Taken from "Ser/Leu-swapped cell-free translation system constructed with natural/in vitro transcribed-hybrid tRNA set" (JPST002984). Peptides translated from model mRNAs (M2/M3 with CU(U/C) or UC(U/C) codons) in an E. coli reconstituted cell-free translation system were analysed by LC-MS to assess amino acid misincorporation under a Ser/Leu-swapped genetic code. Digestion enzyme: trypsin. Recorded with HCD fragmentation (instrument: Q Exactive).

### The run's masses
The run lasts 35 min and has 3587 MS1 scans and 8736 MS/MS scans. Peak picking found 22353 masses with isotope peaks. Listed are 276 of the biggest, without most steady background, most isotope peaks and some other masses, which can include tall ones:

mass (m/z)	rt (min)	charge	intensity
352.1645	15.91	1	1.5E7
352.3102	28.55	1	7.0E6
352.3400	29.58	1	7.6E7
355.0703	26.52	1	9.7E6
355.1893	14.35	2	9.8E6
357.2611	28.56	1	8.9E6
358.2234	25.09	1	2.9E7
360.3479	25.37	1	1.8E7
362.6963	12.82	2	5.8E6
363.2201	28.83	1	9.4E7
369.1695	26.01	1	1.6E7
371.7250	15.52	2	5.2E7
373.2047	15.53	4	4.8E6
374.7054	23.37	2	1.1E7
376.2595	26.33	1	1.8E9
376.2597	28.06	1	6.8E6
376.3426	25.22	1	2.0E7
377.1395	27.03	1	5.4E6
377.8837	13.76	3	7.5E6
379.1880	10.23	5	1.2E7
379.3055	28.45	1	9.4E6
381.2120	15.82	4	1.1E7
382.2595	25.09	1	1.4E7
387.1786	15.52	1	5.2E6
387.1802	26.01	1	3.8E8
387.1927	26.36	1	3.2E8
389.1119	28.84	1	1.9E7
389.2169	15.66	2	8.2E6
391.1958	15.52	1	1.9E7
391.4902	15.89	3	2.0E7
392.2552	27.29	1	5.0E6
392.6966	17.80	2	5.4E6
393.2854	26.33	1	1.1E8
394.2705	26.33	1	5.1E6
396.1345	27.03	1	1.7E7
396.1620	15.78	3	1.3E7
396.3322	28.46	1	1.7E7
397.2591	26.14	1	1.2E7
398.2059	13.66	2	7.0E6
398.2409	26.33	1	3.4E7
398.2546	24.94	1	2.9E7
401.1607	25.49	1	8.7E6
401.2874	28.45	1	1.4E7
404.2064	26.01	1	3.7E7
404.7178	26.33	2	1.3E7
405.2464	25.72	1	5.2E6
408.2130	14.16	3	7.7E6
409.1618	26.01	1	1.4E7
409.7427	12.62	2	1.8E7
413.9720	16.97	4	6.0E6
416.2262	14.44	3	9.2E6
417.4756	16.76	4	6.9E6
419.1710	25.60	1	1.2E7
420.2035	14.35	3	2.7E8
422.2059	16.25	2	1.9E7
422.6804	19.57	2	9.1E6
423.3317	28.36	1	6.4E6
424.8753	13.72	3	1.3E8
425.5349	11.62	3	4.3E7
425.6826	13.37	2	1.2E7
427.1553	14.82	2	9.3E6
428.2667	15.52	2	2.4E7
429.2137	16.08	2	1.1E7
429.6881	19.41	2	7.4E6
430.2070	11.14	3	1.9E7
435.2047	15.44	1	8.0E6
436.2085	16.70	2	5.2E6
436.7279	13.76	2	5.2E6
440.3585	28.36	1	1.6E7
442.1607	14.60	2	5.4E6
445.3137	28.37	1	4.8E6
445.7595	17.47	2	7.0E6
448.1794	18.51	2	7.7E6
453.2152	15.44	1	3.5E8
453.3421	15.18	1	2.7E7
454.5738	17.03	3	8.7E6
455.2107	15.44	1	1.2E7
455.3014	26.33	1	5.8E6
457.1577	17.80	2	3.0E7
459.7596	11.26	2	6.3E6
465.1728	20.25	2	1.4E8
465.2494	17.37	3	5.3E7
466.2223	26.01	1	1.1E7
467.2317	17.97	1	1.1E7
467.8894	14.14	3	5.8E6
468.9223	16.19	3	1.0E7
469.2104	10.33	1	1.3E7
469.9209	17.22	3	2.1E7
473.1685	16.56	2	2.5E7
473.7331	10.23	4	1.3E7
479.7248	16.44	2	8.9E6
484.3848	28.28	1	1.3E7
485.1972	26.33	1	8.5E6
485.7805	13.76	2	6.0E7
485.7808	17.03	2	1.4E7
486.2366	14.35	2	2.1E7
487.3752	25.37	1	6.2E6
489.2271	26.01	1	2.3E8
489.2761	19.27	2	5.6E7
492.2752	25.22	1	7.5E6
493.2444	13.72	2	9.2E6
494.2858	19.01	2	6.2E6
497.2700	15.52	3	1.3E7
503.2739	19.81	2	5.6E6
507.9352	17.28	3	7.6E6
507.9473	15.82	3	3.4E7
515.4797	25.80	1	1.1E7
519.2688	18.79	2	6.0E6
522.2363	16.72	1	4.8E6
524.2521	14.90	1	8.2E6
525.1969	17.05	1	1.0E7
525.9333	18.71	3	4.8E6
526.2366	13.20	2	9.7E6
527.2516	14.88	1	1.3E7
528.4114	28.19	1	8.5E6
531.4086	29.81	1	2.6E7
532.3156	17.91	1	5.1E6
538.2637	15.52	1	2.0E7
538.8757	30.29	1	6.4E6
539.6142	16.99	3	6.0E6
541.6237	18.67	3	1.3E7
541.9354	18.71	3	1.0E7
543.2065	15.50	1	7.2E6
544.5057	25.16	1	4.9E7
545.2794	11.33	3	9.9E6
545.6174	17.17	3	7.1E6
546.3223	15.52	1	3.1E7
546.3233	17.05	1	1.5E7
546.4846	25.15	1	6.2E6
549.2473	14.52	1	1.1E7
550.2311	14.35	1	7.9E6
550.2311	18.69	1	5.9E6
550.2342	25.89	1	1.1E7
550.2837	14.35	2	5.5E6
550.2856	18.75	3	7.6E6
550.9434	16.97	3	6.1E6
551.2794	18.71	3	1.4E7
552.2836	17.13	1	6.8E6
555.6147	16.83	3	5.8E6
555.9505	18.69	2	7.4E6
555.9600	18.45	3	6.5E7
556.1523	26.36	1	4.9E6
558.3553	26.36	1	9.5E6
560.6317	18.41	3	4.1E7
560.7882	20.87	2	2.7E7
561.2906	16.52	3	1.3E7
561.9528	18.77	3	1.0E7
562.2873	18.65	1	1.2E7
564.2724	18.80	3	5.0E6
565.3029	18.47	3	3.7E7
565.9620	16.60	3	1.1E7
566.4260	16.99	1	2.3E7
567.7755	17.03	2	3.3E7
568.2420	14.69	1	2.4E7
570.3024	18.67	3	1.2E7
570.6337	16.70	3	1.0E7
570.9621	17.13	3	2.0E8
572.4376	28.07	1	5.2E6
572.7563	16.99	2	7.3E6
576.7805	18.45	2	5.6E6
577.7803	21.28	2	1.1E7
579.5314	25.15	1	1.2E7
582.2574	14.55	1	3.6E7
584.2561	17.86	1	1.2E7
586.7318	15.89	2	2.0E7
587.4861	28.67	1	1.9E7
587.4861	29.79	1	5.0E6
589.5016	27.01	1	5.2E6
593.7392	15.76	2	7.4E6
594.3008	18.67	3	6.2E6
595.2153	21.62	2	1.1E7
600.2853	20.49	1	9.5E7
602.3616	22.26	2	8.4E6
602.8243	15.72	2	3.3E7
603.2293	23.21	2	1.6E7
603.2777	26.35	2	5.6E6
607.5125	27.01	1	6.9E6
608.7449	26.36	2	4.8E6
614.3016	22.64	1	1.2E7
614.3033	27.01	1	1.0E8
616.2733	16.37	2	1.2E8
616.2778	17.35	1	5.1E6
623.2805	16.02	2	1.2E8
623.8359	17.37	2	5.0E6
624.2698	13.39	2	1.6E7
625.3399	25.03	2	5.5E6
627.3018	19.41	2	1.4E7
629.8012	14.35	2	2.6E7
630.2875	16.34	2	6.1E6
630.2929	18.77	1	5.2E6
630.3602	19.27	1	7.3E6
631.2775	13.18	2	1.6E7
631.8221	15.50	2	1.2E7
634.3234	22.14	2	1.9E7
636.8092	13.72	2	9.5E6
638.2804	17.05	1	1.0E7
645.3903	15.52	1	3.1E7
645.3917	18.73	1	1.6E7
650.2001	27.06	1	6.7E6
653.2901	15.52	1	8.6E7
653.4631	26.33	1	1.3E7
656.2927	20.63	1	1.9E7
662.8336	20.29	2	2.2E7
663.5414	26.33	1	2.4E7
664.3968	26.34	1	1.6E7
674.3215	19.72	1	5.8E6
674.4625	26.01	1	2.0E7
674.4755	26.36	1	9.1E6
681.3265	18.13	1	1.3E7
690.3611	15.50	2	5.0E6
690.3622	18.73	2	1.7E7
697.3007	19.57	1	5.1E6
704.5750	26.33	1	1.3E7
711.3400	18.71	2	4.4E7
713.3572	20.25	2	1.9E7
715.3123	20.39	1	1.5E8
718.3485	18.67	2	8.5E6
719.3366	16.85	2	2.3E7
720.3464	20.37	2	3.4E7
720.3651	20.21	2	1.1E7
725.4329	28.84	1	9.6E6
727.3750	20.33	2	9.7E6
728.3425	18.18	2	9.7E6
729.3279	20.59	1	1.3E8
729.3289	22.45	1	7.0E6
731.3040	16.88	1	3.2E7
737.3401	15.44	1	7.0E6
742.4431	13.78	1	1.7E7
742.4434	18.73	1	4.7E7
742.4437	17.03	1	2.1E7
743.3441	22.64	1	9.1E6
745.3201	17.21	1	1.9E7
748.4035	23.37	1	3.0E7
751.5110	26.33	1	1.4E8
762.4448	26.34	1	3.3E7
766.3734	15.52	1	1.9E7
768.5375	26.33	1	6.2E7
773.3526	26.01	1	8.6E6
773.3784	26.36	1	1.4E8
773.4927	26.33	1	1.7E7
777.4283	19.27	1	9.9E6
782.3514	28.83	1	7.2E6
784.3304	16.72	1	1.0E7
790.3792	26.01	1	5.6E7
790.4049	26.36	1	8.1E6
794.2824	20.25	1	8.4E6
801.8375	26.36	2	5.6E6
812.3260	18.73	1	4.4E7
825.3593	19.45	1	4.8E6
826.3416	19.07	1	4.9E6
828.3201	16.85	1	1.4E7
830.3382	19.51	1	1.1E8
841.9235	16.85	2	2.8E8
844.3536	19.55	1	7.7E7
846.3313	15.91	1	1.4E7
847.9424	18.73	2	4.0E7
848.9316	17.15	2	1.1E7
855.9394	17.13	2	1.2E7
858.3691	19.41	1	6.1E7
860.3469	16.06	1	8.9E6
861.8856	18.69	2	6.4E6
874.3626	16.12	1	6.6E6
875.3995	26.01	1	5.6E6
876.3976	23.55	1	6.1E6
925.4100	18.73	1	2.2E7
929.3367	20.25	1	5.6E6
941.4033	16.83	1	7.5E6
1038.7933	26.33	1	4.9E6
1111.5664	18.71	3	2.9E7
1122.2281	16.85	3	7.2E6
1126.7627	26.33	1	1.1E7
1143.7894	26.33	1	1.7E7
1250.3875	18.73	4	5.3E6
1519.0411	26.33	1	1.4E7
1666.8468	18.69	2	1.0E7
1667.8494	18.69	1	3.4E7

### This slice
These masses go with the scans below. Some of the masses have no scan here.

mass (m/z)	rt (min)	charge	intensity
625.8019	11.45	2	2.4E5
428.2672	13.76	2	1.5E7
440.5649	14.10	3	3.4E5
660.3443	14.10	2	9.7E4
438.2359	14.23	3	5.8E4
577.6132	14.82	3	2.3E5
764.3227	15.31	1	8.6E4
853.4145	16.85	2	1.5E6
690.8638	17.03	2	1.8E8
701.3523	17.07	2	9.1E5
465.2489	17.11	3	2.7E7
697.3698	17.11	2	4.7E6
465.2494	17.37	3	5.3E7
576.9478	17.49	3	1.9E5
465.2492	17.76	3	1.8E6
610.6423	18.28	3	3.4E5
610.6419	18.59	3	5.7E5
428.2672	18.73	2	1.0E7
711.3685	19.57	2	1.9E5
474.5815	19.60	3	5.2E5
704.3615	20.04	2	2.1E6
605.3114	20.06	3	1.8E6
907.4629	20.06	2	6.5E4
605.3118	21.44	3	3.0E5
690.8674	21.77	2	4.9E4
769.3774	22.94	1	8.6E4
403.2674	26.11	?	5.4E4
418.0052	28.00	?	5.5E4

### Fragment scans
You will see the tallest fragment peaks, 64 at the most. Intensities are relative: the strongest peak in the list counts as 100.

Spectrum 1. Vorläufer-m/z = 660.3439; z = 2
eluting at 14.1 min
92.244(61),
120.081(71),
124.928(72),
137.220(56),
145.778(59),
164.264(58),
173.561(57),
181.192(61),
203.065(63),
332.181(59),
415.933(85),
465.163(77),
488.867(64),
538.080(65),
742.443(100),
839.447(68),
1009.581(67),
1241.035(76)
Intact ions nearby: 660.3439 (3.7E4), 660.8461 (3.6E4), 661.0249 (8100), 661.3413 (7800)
Ranked matches:
1. DSFDLPVGKDVK, probability 65%
Identified fragments: immonium F 120.081; b2 203.065; b4 465.163; y7 742.443

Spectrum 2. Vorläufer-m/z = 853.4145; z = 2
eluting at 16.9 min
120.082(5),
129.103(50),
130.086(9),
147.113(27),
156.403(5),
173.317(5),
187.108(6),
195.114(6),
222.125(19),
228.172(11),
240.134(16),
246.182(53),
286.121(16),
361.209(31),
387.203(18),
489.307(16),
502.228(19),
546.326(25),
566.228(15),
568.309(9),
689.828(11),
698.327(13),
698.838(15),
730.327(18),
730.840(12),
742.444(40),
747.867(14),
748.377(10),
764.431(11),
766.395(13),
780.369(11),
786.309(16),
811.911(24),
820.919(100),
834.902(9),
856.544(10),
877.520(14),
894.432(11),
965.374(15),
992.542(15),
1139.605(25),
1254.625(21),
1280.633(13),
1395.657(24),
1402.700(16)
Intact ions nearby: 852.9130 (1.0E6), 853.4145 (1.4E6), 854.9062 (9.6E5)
Ranked matches:
1. M[Oxidation]KFDFDYPVGKDVK picked at isotope +1, probability 85%
Identified fragments: immonium F 120.082; y1-H2O 129.103; y1-NH3 130.086; y1 147.113; y2-H2O 228.172; y2 246.182; y3 361.209; y4 489.307; y5 546.326; b12++ 730.327; y7 742.444; precursor-CH4SO++ 820.919; b11-CH4SO 1280.633; b12-CH4SO 1395.657

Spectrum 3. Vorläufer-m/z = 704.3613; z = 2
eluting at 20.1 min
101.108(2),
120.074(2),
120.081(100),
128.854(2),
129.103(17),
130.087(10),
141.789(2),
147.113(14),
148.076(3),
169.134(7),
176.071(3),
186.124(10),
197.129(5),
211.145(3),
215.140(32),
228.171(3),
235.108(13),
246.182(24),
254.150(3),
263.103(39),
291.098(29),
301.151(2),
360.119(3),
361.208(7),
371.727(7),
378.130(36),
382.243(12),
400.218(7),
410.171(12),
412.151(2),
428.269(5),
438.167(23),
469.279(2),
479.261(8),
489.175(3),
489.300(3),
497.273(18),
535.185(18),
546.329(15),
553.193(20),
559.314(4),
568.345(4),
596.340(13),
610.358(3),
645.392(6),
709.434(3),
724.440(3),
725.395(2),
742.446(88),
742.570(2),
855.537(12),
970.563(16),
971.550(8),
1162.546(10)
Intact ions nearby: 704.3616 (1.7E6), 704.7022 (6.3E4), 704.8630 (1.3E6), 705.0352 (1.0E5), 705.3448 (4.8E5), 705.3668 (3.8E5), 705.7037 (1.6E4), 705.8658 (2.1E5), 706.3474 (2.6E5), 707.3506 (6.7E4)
Ranked matches:
1. [Formyl]-FDFDLPVGKDVK, probability 90%
Identified fragments: immonium K 101.108; immonium F 120.081; y1-H2O 129.103; y1-NH3 130.087; y1 147.113; a1 148.076; internal PV-CO 169.134; b1 176.071; internal GK 186.124; internal PV 197.129; internal LP 211.145; y2-H2O 228.171; y2 246.182; internal PVG 254.150; a2 263.103; b2 291.098; internal GKD 301.151; y3 361.208; y7++ 371.727; internal DFD 378.130; internal PVGK 382.243; internal VGKD 400.218; a3 410.171; y8++ 428.269; b3 438.167; y4 489.300; internal PVGKD 497.273; b4-H2O 535.185; y5 546.329; b4 553.193; y10++ 559.314; internal PVGKDV 596.340; y6 645.392; y7-H2O 724.440; y7 742.446; y8 855.537; y9 970.563; b10 1162.546

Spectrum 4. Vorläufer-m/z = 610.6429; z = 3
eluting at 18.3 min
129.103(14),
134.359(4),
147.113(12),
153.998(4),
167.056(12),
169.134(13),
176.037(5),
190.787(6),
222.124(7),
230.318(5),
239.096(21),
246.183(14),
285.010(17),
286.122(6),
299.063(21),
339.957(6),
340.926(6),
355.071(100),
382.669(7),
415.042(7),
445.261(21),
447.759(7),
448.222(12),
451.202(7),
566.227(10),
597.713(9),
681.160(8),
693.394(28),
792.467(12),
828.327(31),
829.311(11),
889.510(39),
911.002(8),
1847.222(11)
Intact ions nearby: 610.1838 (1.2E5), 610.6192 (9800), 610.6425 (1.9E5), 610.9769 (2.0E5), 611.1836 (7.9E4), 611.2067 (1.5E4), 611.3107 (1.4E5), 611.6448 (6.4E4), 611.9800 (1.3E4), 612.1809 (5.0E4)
Ranked matches:
1. [Formyl]-M[Oxidation]KFDFDFLPVGKDVK, probability 35%
Identified fragments: y1-H2O 129.103; y1 147.113; b1 176.037; y2 246.183; b2-H2O 286.122; b3 451.202; b4 566.227; b6 828.327

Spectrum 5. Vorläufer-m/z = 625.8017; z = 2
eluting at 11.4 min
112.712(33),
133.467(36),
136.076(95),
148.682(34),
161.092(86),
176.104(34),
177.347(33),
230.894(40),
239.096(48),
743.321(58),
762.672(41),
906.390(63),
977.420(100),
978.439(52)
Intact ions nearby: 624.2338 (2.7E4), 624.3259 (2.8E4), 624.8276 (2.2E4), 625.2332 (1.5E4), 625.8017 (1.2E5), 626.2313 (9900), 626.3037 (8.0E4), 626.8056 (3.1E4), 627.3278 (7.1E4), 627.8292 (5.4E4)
Ranked matches:
1. KAANDENYALAA, probability 85%
Identified fragments: immonium Y 136.076; y2 161.092; b7 743.321; b8 906.390; b9 977.420

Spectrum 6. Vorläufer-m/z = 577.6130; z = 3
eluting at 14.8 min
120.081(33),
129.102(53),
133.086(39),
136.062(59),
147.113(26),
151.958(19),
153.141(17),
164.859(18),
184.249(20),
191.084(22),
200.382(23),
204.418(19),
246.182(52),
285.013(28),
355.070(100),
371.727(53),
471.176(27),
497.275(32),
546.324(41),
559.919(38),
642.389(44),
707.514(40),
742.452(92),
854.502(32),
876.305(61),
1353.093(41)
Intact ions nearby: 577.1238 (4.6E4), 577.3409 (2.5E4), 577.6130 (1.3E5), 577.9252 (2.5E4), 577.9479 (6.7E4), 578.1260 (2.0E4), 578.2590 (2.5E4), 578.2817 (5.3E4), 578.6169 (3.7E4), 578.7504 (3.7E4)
Ranked matches:
1. MKFDFDDSPVGKDVK picked at isotope +3, probability 45%
2. KFDFDMDSPVGKDVK picked at isotope +3, probability 40%
Identified fragments, taking the likeliest candidate: immonium F 120.081; y1-H2O 129.102; y1 147.113; y2 246.182; y7++ 371.727; internal PVGKD 497.275; y5 546.324; y7 742.452

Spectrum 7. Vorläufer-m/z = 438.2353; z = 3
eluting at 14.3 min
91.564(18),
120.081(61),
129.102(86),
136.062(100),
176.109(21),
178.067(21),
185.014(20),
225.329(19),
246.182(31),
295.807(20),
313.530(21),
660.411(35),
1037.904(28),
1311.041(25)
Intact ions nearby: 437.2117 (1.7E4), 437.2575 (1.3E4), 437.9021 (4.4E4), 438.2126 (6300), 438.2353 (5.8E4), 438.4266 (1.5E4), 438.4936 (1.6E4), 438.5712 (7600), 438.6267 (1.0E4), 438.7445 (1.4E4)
Ranked matches:
1. KFDFDFLPVGK, probability 60%
Identified fragments: immonium F 120.081; y1-H2O 129.102; y6 660.411

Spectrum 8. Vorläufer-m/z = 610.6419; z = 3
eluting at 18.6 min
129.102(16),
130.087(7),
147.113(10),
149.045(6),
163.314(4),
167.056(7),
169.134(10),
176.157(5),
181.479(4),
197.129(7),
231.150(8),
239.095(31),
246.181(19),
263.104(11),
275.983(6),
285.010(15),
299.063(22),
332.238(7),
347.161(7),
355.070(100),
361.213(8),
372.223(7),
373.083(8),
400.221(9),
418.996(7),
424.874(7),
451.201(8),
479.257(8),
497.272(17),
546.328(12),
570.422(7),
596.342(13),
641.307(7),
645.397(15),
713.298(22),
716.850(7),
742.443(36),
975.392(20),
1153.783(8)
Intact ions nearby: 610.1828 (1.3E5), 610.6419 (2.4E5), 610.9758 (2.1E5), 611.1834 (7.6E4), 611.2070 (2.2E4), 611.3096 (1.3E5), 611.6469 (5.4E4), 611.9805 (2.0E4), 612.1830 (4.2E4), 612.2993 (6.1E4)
Ranked matches:
1. [Formyl]-M[Oxidation]KFDFDFLPVGKDVK, probability 85%
Identified fragments: y1-H2O 129.102; y1-NH3 130.087; y1 147.113; y2 246.181; y3 361.213; internal VGKD 400.221; b3 451.201; internal PVGKD 497.272; y5 546.328; internal PVGKDV 596.342; y6 645.397; b5 713.298; y7 742.443; b7 975.392

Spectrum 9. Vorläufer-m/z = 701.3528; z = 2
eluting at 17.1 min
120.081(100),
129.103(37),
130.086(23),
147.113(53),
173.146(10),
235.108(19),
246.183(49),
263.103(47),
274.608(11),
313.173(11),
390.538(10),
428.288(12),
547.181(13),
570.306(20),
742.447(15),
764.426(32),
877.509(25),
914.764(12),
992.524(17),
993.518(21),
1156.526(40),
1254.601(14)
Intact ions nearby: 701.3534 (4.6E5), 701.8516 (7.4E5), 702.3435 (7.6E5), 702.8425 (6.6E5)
Against scan 3, this peptide measures about 6.02 Da lighter. Shared peaks include that scan's y1 and y2. Shifted by that mass: that scan's b10 to 1156.526.
Ranked matches:
1. FDFDLPVGKDVK plus a sodium ion in place of a proton (+21.982 Da), site not determined, probability 90%
Identified fragments: immonium F 120.081; y1-H2O 129.103; y1-NH3 130.086; y1 147.113; a2 235.108; y2 246.183; b2 263.103; y10++ 570.306; y7 764.426; y8 877.509; y9 992.524; b10 1156.526

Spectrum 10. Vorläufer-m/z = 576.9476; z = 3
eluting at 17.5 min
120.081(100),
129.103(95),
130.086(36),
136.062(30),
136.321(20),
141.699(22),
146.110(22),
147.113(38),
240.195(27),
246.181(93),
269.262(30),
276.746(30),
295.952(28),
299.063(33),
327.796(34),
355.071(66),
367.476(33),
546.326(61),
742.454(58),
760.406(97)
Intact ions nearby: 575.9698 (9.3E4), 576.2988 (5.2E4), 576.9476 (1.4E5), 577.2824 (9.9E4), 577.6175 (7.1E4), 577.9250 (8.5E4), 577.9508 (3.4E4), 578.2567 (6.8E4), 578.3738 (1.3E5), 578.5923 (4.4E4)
Ranked matches:
1. KFDFDMDSPVGKDVK picked at isotope +1, probability 35%
2. FDFDSFDLPVGKDVK, probability 25%
3. MKFDFDDSPVGKDVK picked at isotope +1, probability 25%
Identified fragments, taking the likeliest candidate: immonium F 120.081; y1-H2O 129.103; y1-NH3 130.086; y1 147.113; y2 246.181; y5 546.326; y7 742.454

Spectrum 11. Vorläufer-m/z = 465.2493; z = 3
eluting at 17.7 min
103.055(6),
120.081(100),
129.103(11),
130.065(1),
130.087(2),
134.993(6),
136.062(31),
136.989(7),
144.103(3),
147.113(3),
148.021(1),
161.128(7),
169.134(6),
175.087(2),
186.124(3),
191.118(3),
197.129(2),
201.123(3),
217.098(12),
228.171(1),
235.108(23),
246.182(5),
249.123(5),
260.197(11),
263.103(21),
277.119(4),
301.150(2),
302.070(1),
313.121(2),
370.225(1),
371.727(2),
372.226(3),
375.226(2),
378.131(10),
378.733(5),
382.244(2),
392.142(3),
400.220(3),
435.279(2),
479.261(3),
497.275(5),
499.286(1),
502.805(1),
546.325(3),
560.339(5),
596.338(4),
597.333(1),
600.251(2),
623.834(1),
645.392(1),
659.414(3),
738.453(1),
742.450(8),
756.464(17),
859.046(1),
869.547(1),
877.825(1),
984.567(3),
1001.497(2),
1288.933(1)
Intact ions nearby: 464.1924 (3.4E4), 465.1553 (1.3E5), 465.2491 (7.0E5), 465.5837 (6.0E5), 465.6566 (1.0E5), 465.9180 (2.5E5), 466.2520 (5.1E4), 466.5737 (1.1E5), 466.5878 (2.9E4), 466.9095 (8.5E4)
Ranked matches: no reliable match

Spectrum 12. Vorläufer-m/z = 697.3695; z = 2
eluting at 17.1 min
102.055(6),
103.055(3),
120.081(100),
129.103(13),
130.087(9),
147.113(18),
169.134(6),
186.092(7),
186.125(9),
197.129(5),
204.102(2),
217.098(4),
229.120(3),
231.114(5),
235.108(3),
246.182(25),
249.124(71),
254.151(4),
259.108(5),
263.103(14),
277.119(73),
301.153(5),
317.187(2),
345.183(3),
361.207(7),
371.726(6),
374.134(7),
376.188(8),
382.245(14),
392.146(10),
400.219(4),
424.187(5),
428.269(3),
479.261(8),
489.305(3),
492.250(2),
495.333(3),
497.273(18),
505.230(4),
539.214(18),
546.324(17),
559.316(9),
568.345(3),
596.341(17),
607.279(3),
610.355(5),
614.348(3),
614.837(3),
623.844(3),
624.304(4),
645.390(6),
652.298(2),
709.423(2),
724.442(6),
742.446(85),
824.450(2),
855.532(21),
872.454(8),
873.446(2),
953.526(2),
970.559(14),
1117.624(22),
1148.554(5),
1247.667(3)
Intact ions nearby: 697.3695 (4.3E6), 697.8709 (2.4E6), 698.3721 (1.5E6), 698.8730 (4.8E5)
Ranked matches: not identified

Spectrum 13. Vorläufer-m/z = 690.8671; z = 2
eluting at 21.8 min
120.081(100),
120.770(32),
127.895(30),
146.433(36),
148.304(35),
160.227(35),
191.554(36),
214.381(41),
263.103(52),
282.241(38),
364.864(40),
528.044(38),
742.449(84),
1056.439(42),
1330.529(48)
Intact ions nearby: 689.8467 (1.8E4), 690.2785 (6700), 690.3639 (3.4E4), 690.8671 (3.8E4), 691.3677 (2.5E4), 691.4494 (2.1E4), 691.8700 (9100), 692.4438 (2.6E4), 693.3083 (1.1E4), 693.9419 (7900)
Ranked matches:
1. FDFDLPVGKDVK picked at isotope +1, probability 60%
Identified fragments: immonium F 120.081; b2 263.103; y7 742.449

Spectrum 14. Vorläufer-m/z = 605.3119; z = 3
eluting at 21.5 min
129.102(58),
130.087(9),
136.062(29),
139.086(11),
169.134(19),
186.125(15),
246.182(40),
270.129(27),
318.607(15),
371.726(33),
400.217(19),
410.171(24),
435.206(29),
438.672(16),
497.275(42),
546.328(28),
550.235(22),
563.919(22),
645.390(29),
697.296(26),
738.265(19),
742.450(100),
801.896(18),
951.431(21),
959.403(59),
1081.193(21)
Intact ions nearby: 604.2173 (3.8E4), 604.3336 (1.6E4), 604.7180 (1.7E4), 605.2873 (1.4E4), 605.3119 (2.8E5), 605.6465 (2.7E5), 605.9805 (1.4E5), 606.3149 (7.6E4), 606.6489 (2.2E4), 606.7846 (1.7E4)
Relative to scan 8, this peptide measures about 15.99 Da lighter. The peaks in common include scan 8's y2, y5, y6 and y7. Moved by the same mass: scan 8's b3 to 435.206, b5 to 697.296, b7 to 959.403.
Ranked matches:
1. [Formyl]-MKFDFDFLPVGKDVK, probability 85%
Identified fragments: y1-H2O 129.102; y1-NH3 130.087; b2-NH3++ 136.062; internal GK 186.125; y2 246.182; b2-H2O 270.129; y7++ 371.726; internal VGKD 400.217; internal FDF 410.171; b3 435.206; internal PVGKD 497.275; y5 546.328; b4 550.235; y6 645.390; b5 697.296; y7 742.450; b7 959.403

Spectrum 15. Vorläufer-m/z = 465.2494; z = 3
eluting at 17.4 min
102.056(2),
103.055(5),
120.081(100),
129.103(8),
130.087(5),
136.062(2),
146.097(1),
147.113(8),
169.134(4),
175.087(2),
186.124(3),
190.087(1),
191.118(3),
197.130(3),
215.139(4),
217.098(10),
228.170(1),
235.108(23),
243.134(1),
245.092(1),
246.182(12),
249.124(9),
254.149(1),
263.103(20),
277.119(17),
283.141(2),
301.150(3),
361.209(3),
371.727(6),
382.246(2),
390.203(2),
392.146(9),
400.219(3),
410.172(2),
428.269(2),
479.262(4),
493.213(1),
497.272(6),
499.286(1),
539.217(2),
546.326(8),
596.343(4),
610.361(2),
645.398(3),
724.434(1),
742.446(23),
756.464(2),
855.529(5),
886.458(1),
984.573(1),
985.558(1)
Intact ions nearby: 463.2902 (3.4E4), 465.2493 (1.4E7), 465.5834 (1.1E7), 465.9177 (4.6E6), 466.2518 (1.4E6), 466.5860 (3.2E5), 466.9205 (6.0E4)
Ranked matches: unassigned

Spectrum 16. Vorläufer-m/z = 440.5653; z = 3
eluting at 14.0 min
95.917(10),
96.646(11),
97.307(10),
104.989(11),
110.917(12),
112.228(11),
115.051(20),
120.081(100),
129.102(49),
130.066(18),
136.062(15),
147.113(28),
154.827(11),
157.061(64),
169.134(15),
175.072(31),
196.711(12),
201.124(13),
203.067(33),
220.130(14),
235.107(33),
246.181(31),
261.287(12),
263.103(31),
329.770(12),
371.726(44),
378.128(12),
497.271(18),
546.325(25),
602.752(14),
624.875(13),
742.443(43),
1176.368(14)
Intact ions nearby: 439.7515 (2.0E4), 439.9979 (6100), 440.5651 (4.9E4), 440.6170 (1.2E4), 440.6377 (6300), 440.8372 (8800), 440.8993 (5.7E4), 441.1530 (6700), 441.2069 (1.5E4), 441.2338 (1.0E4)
Ranked matches:
1. DSFDLPVGKDVK, probability 90%
Identified fragments: immonium F 120.081; y1-H2O 129.102; y1 147.113; a2 175.072; b2 203.067; internal SF 235.107; y2 246.181; internal FD 263.103; y7++ 371.726; internal PVGKD 497.271; y5 546.325; y7 742.443

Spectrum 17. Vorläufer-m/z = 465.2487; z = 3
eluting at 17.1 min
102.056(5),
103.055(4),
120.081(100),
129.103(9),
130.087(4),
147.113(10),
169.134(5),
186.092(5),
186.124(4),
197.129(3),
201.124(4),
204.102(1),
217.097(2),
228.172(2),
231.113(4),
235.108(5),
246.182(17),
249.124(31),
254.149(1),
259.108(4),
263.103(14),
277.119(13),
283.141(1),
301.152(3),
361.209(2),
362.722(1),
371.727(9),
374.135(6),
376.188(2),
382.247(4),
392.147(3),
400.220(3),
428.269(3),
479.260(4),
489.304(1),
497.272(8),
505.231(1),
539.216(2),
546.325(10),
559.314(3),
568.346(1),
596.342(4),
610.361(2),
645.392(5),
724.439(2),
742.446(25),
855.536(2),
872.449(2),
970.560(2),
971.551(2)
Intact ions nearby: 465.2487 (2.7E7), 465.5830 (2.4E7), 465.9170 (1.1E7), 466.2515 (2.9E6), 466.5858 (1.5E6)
Ranked matches: unknown

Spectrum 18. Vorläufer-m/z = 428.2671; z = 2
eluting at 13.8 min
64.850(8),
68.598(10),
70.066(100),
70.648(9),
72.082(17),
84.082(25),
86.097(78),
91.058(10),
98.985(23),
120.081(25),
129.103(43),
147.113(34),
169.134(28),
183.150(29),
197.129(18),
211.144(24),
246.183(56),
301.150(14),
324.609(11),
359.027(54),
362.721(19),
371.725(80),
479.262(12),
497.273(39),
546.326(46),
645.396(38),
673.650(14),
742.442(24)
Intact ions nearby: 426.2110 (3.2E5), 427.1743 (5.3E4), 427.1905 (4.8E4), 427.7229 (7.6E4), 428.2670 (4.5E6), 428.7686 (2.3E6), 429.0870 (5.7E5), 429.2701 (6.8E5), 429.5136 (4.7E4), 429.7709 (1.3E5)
Relative to scan 16, the neutral mass is about 464.15 Da lighter. Shared peaks include scan 16's y1, y2, y5, y7 and y7++.
Ranked matches:
1. LPVGKDVK, probability 99%
Identified fragments: immonium P 70.066; immonium V 72.082; immonium K-NH3 84.082; immonium L/I 86.097; y1-H2O 129.103; y1 147.113; internal PV-CO 169.134; a2 183.150; internal PV 197.129; b2 211.144; y2 246.183; internal GKD 301.150; y7-H2O++ 362.721; y7++ 371.725; internal PVGKD 497.273; y5 546.326; y6 645.396; y7 742.442

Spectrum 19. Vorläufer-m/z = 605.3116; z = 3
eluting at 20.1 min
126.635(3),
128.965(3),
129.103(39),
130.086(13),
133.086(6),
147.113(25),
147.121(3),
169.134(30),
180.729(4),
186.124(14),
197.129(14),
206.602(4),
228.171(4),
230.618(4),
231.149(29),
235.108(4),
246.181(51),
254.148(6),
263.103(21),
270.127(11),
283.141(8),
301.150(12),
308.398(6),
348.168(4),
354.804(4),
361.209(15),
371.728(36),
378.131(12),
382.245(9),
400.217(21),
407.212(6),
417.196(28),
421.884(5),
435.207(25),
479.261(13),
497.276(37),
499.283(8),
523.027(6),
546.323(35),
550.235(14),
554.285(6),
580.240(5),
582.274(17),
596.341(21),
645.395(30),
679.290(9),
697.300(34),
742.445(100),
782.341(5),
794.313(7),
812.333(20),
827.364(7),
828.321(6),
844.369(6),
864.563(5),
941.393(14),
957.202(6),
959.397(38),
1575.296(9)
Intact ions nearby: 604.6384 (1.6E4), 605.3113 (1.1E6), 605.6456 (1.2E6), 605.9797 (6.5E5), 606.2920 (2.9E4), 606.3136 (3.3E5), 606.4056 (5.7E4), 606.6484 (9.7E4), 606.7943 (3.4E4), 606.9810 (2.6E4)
The same precursor as scan 14. Shared peaks include that scan's b4, b5, b7, y2, y5, y6, y7 and y7++.
Ranked matches:
1. [Formyl]-MKFDFDFLPVGKDVK, probability 85%
Identified fragments: y1-H2O 129.103; y1-NH3 130.086; y1 147.113; internal PV-CO 169.134; internal GK 186.124; internal PV 197.129; y2-H2O 228.171; internal FD-CO 235.108; y2 246.181; internal PVG 254.148; internal FD 263.103; b2-H2O 270.127; internal GKD 301.150; y3 361.209; y7++ 371.728; internal DFD 378.131; internal PVGK 382.245; internal VGKD 400.217; a3 407.212; b3-H2O 417.196; b3 435.207; internal PVGKD 497.276; y5 546.323; b4 550.235; internal PVGKDV 596.341; y6 645.395; b5-H2O 679.290; b5 697.300; y7 742.445; b6-H2O 794.313; b6 812.333; b7-H2O 941.393; b7 959.397

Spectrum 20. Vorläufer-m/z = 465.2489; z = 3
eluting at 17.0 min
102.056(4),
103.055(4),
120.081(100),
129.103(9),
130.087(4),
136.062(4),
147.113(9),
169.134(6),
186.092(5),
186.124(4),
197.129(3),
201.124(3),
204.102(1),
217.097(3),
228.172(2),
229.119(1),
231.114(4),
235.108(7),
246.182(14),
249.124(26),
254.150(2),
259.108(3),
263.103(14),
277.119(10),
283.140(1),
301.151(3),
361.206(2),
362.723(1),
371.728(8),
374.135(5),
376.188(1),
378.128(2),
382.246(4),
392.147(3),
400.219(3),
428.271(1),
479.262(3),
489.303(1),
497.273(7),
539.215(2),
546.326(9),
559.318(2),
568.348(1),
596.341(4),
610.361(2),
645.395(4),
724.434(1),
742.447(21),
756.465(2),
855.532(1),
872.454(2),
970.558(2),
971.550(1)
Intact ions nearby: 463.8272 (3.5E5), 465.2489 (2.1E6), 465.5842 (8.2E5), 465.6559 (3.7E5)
Ranked matches: not identified

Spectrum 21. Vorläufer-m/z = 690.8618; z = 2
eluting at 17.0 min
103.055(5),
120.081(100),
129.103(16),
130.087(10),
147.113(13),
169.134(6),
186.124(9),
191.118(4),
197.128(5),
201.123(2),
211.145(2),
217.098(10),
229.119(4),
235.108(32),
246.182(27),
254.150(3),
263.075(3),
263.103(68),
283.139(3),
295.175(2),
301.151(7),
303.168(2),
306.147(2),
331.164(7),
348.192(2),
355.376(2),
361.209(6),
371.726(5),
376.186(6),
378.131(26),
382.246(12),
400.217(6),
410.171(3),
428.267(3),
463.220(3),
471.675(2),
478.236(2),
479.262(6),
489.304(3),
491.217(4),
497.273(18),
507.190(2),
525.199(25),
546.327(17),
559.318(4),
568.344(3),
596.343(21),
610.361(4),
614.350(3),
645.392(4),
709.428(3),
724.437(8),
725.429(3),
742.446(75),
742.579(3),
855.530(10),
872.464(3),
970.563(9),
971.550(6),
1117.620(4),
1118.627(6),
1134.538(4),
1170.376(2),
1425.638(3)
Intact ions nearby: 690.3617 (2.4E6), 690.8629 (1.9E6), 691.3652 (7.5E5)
Ranked matches:
1. FDFDLPVGKDVK picked at isotope +1, probability 99%
Identified fragments: immonium F 120.081; y1-H2O 129.103; y1-NH3 130.087; y1 147.113; internal PV-CO 169.134; internal GK 186.124; internal PV 197.128; internal DL-CO 201.123; internal LP 211.145; internal DL 229.119; a2 235.108; y2 246.182; internal PVG 254.150; b2 263.103; internal GKD 301.151; y3 361.209; y7++ 371.726; internal FDL 376.186; internal DFD 378.131; internal PVGK 382.246; internal VGKD 400.217; b3 410.171; y8++ 428.267; y4 489.304; internal DFDL 491.217; internal PVGKD 497.273; b4-H2O 507.190; b4 525.199; y5 546.327; y10++ 559.318; internal PVGKDV 596.343; y6 645.392; y7-H2O 724.437; y7 742.446; y8 855.530; y9 970.563; y10 1117.620; y10 isotope 1118.627; b10 1134.538

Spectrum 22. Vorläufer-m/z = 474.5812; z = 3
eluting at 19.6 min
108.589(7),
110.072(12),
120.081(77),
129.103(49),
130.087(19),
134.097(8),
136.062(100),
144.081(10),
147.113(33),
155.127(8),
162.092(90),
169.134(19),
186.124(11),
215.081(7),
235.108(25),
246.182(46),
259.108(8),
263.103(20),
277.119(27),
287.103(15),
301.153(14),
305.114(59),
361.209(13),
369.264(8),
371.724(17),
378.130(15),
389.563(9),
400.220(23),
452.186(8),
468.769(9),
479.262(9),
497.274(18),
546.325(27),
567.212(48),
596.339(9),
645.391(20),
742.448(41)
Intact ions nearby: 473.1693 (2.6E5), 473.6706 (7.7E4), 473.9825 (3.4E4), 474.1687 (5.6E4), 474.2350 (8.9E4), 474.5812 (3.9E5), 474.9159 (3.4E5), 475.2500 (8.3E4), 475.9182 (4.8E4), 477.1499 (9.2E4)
Relative to scan 3, this peptide measures about 14.01 Da heavier. Shared peaks include that scan's y1, y2, y3, y5, y6, y7 and y7++. Shifted by that mass: scan 3's b2 to 305.114, b3 to 452.186, b4 to 567.212.
Ranked matches:
1. [Acetyl]-FDFDLPVGKDVK, probability 90%
Identified fragments: immonium F 120.081; y1-H2O 129.103; y1-NH3 130.087; y1 147.113; a1 162.092; internal GK 186.124; internal DF-CO 235.108; y2 246.182; internal DF 263.103; a2 277.119; b2-H2O 287.103; internal GKD 301.153; b2 305.114; y3 361.209; y7++ 371.724; internal DFD 378.130; internal VGKD 400.220; b3 452.186; internal PVGKD 497.274; y5 546.325; b4 567.212; internal PVGKDV 596.339; y6 645.391; y7 742.448

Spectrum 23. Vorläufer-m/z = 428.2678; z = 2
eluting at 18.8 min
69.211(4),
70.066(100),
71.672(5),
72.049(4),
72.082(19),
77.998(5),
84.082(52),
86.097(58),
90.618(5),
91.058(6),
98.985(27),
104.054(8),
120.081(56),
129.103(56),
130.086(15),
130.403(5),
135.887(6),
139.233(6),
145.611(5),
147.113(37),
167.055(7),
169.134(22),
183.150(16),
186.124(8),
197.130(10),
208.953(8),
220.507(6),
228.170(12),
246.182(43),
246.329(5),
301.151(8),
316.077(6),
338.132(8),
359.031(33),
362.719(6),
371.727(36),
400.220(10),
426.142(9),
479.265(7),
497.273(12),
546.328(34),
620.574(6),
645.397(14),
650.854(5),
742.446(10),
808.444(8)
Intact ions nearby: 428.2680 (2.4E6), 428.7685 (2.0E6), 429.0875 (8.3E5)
The same precursor as scan 18, but 5 min later. Shared peaks include that scan's y1, y2, y5, y6, y7 and y7++.
Ranked matches:
1. LPVGKDVK, probability 99%
Identified fragments: immonium P 70.066; immonium V 72.082; immonium K-NH3 84.082; immonium L/I 86.097; y1-H2O 129.103; y1-NH3 130.086; y1 147.113; internal PV-CO 169.134; a2 183.150; internal GK 186.124; internal PV 197.130; y2-H2O 228.170; y2 246.182; internal GKD 301.151; y7-H2O++ 362.719; y7++ 371.727; internal VGKD 400.220; internal PVGKD 497.273; y5 546.328; y6 645.397; y7 742.446

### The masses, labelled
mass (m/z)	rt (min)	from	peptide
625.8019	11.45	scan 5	KAANDENYALAA
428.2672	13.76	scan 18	LPVGKDVK
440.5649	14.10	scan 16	DSFDLPVGKDVK
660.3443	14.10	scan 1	DSFDLPVGKDVK (uncertain)
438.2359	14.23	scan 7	KFDFDFLPVGK (uncertain)
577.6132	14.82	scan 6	MKFDFDDSPVGKDVK picked at isotope +3 (only a guess)
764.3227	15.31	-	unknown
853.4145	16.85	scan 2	M[Oxidation]KFDFDYPVGKDVK picked at isotope +1
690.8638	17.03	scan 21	FDFDLPVGKDVK picked at isotope +1
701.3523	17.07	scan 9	FDFDLPVGKDVK with a sodium ion in place of a proton (+21.982 Da) (unlocalised)
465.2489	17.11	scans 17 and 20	unknown
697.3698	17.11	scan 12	unknown
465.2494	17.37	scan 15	unknown
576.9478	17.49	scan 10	KFDFDMDSPVGKDVK picked at isotope +1 (only a guess)
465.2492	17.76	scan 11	unknown
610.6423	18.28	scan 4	[Formyl]-M[Oxidation]KFDFDFLPVGKDVK (only a guess)
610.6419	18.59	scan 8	[Formyl]-M[Oxidation]KFDFDFLPVGKDVK
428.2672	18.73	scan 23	LPVGKDVK
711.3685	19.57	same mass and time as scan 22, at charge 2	[Acetyl]-FDFDLPVGKDVK
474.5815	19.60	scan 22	[Acetyl]-FDFDLPVGKDVK
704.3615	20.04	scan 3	[Formyl]-FDFDLPVGKDVK
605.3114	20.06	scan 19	[Formyl]-MKFDFDFLPVGKDVK
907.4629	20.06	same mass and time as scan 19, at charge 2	[Formyl]-MKFDFDFLPVGKDVK
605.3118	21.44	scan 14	[Formyl]-MKFDFDFLPVGKDVK
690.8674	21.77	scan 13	FDFDLPVGKDVK picked at isotope +1 (uncertain)
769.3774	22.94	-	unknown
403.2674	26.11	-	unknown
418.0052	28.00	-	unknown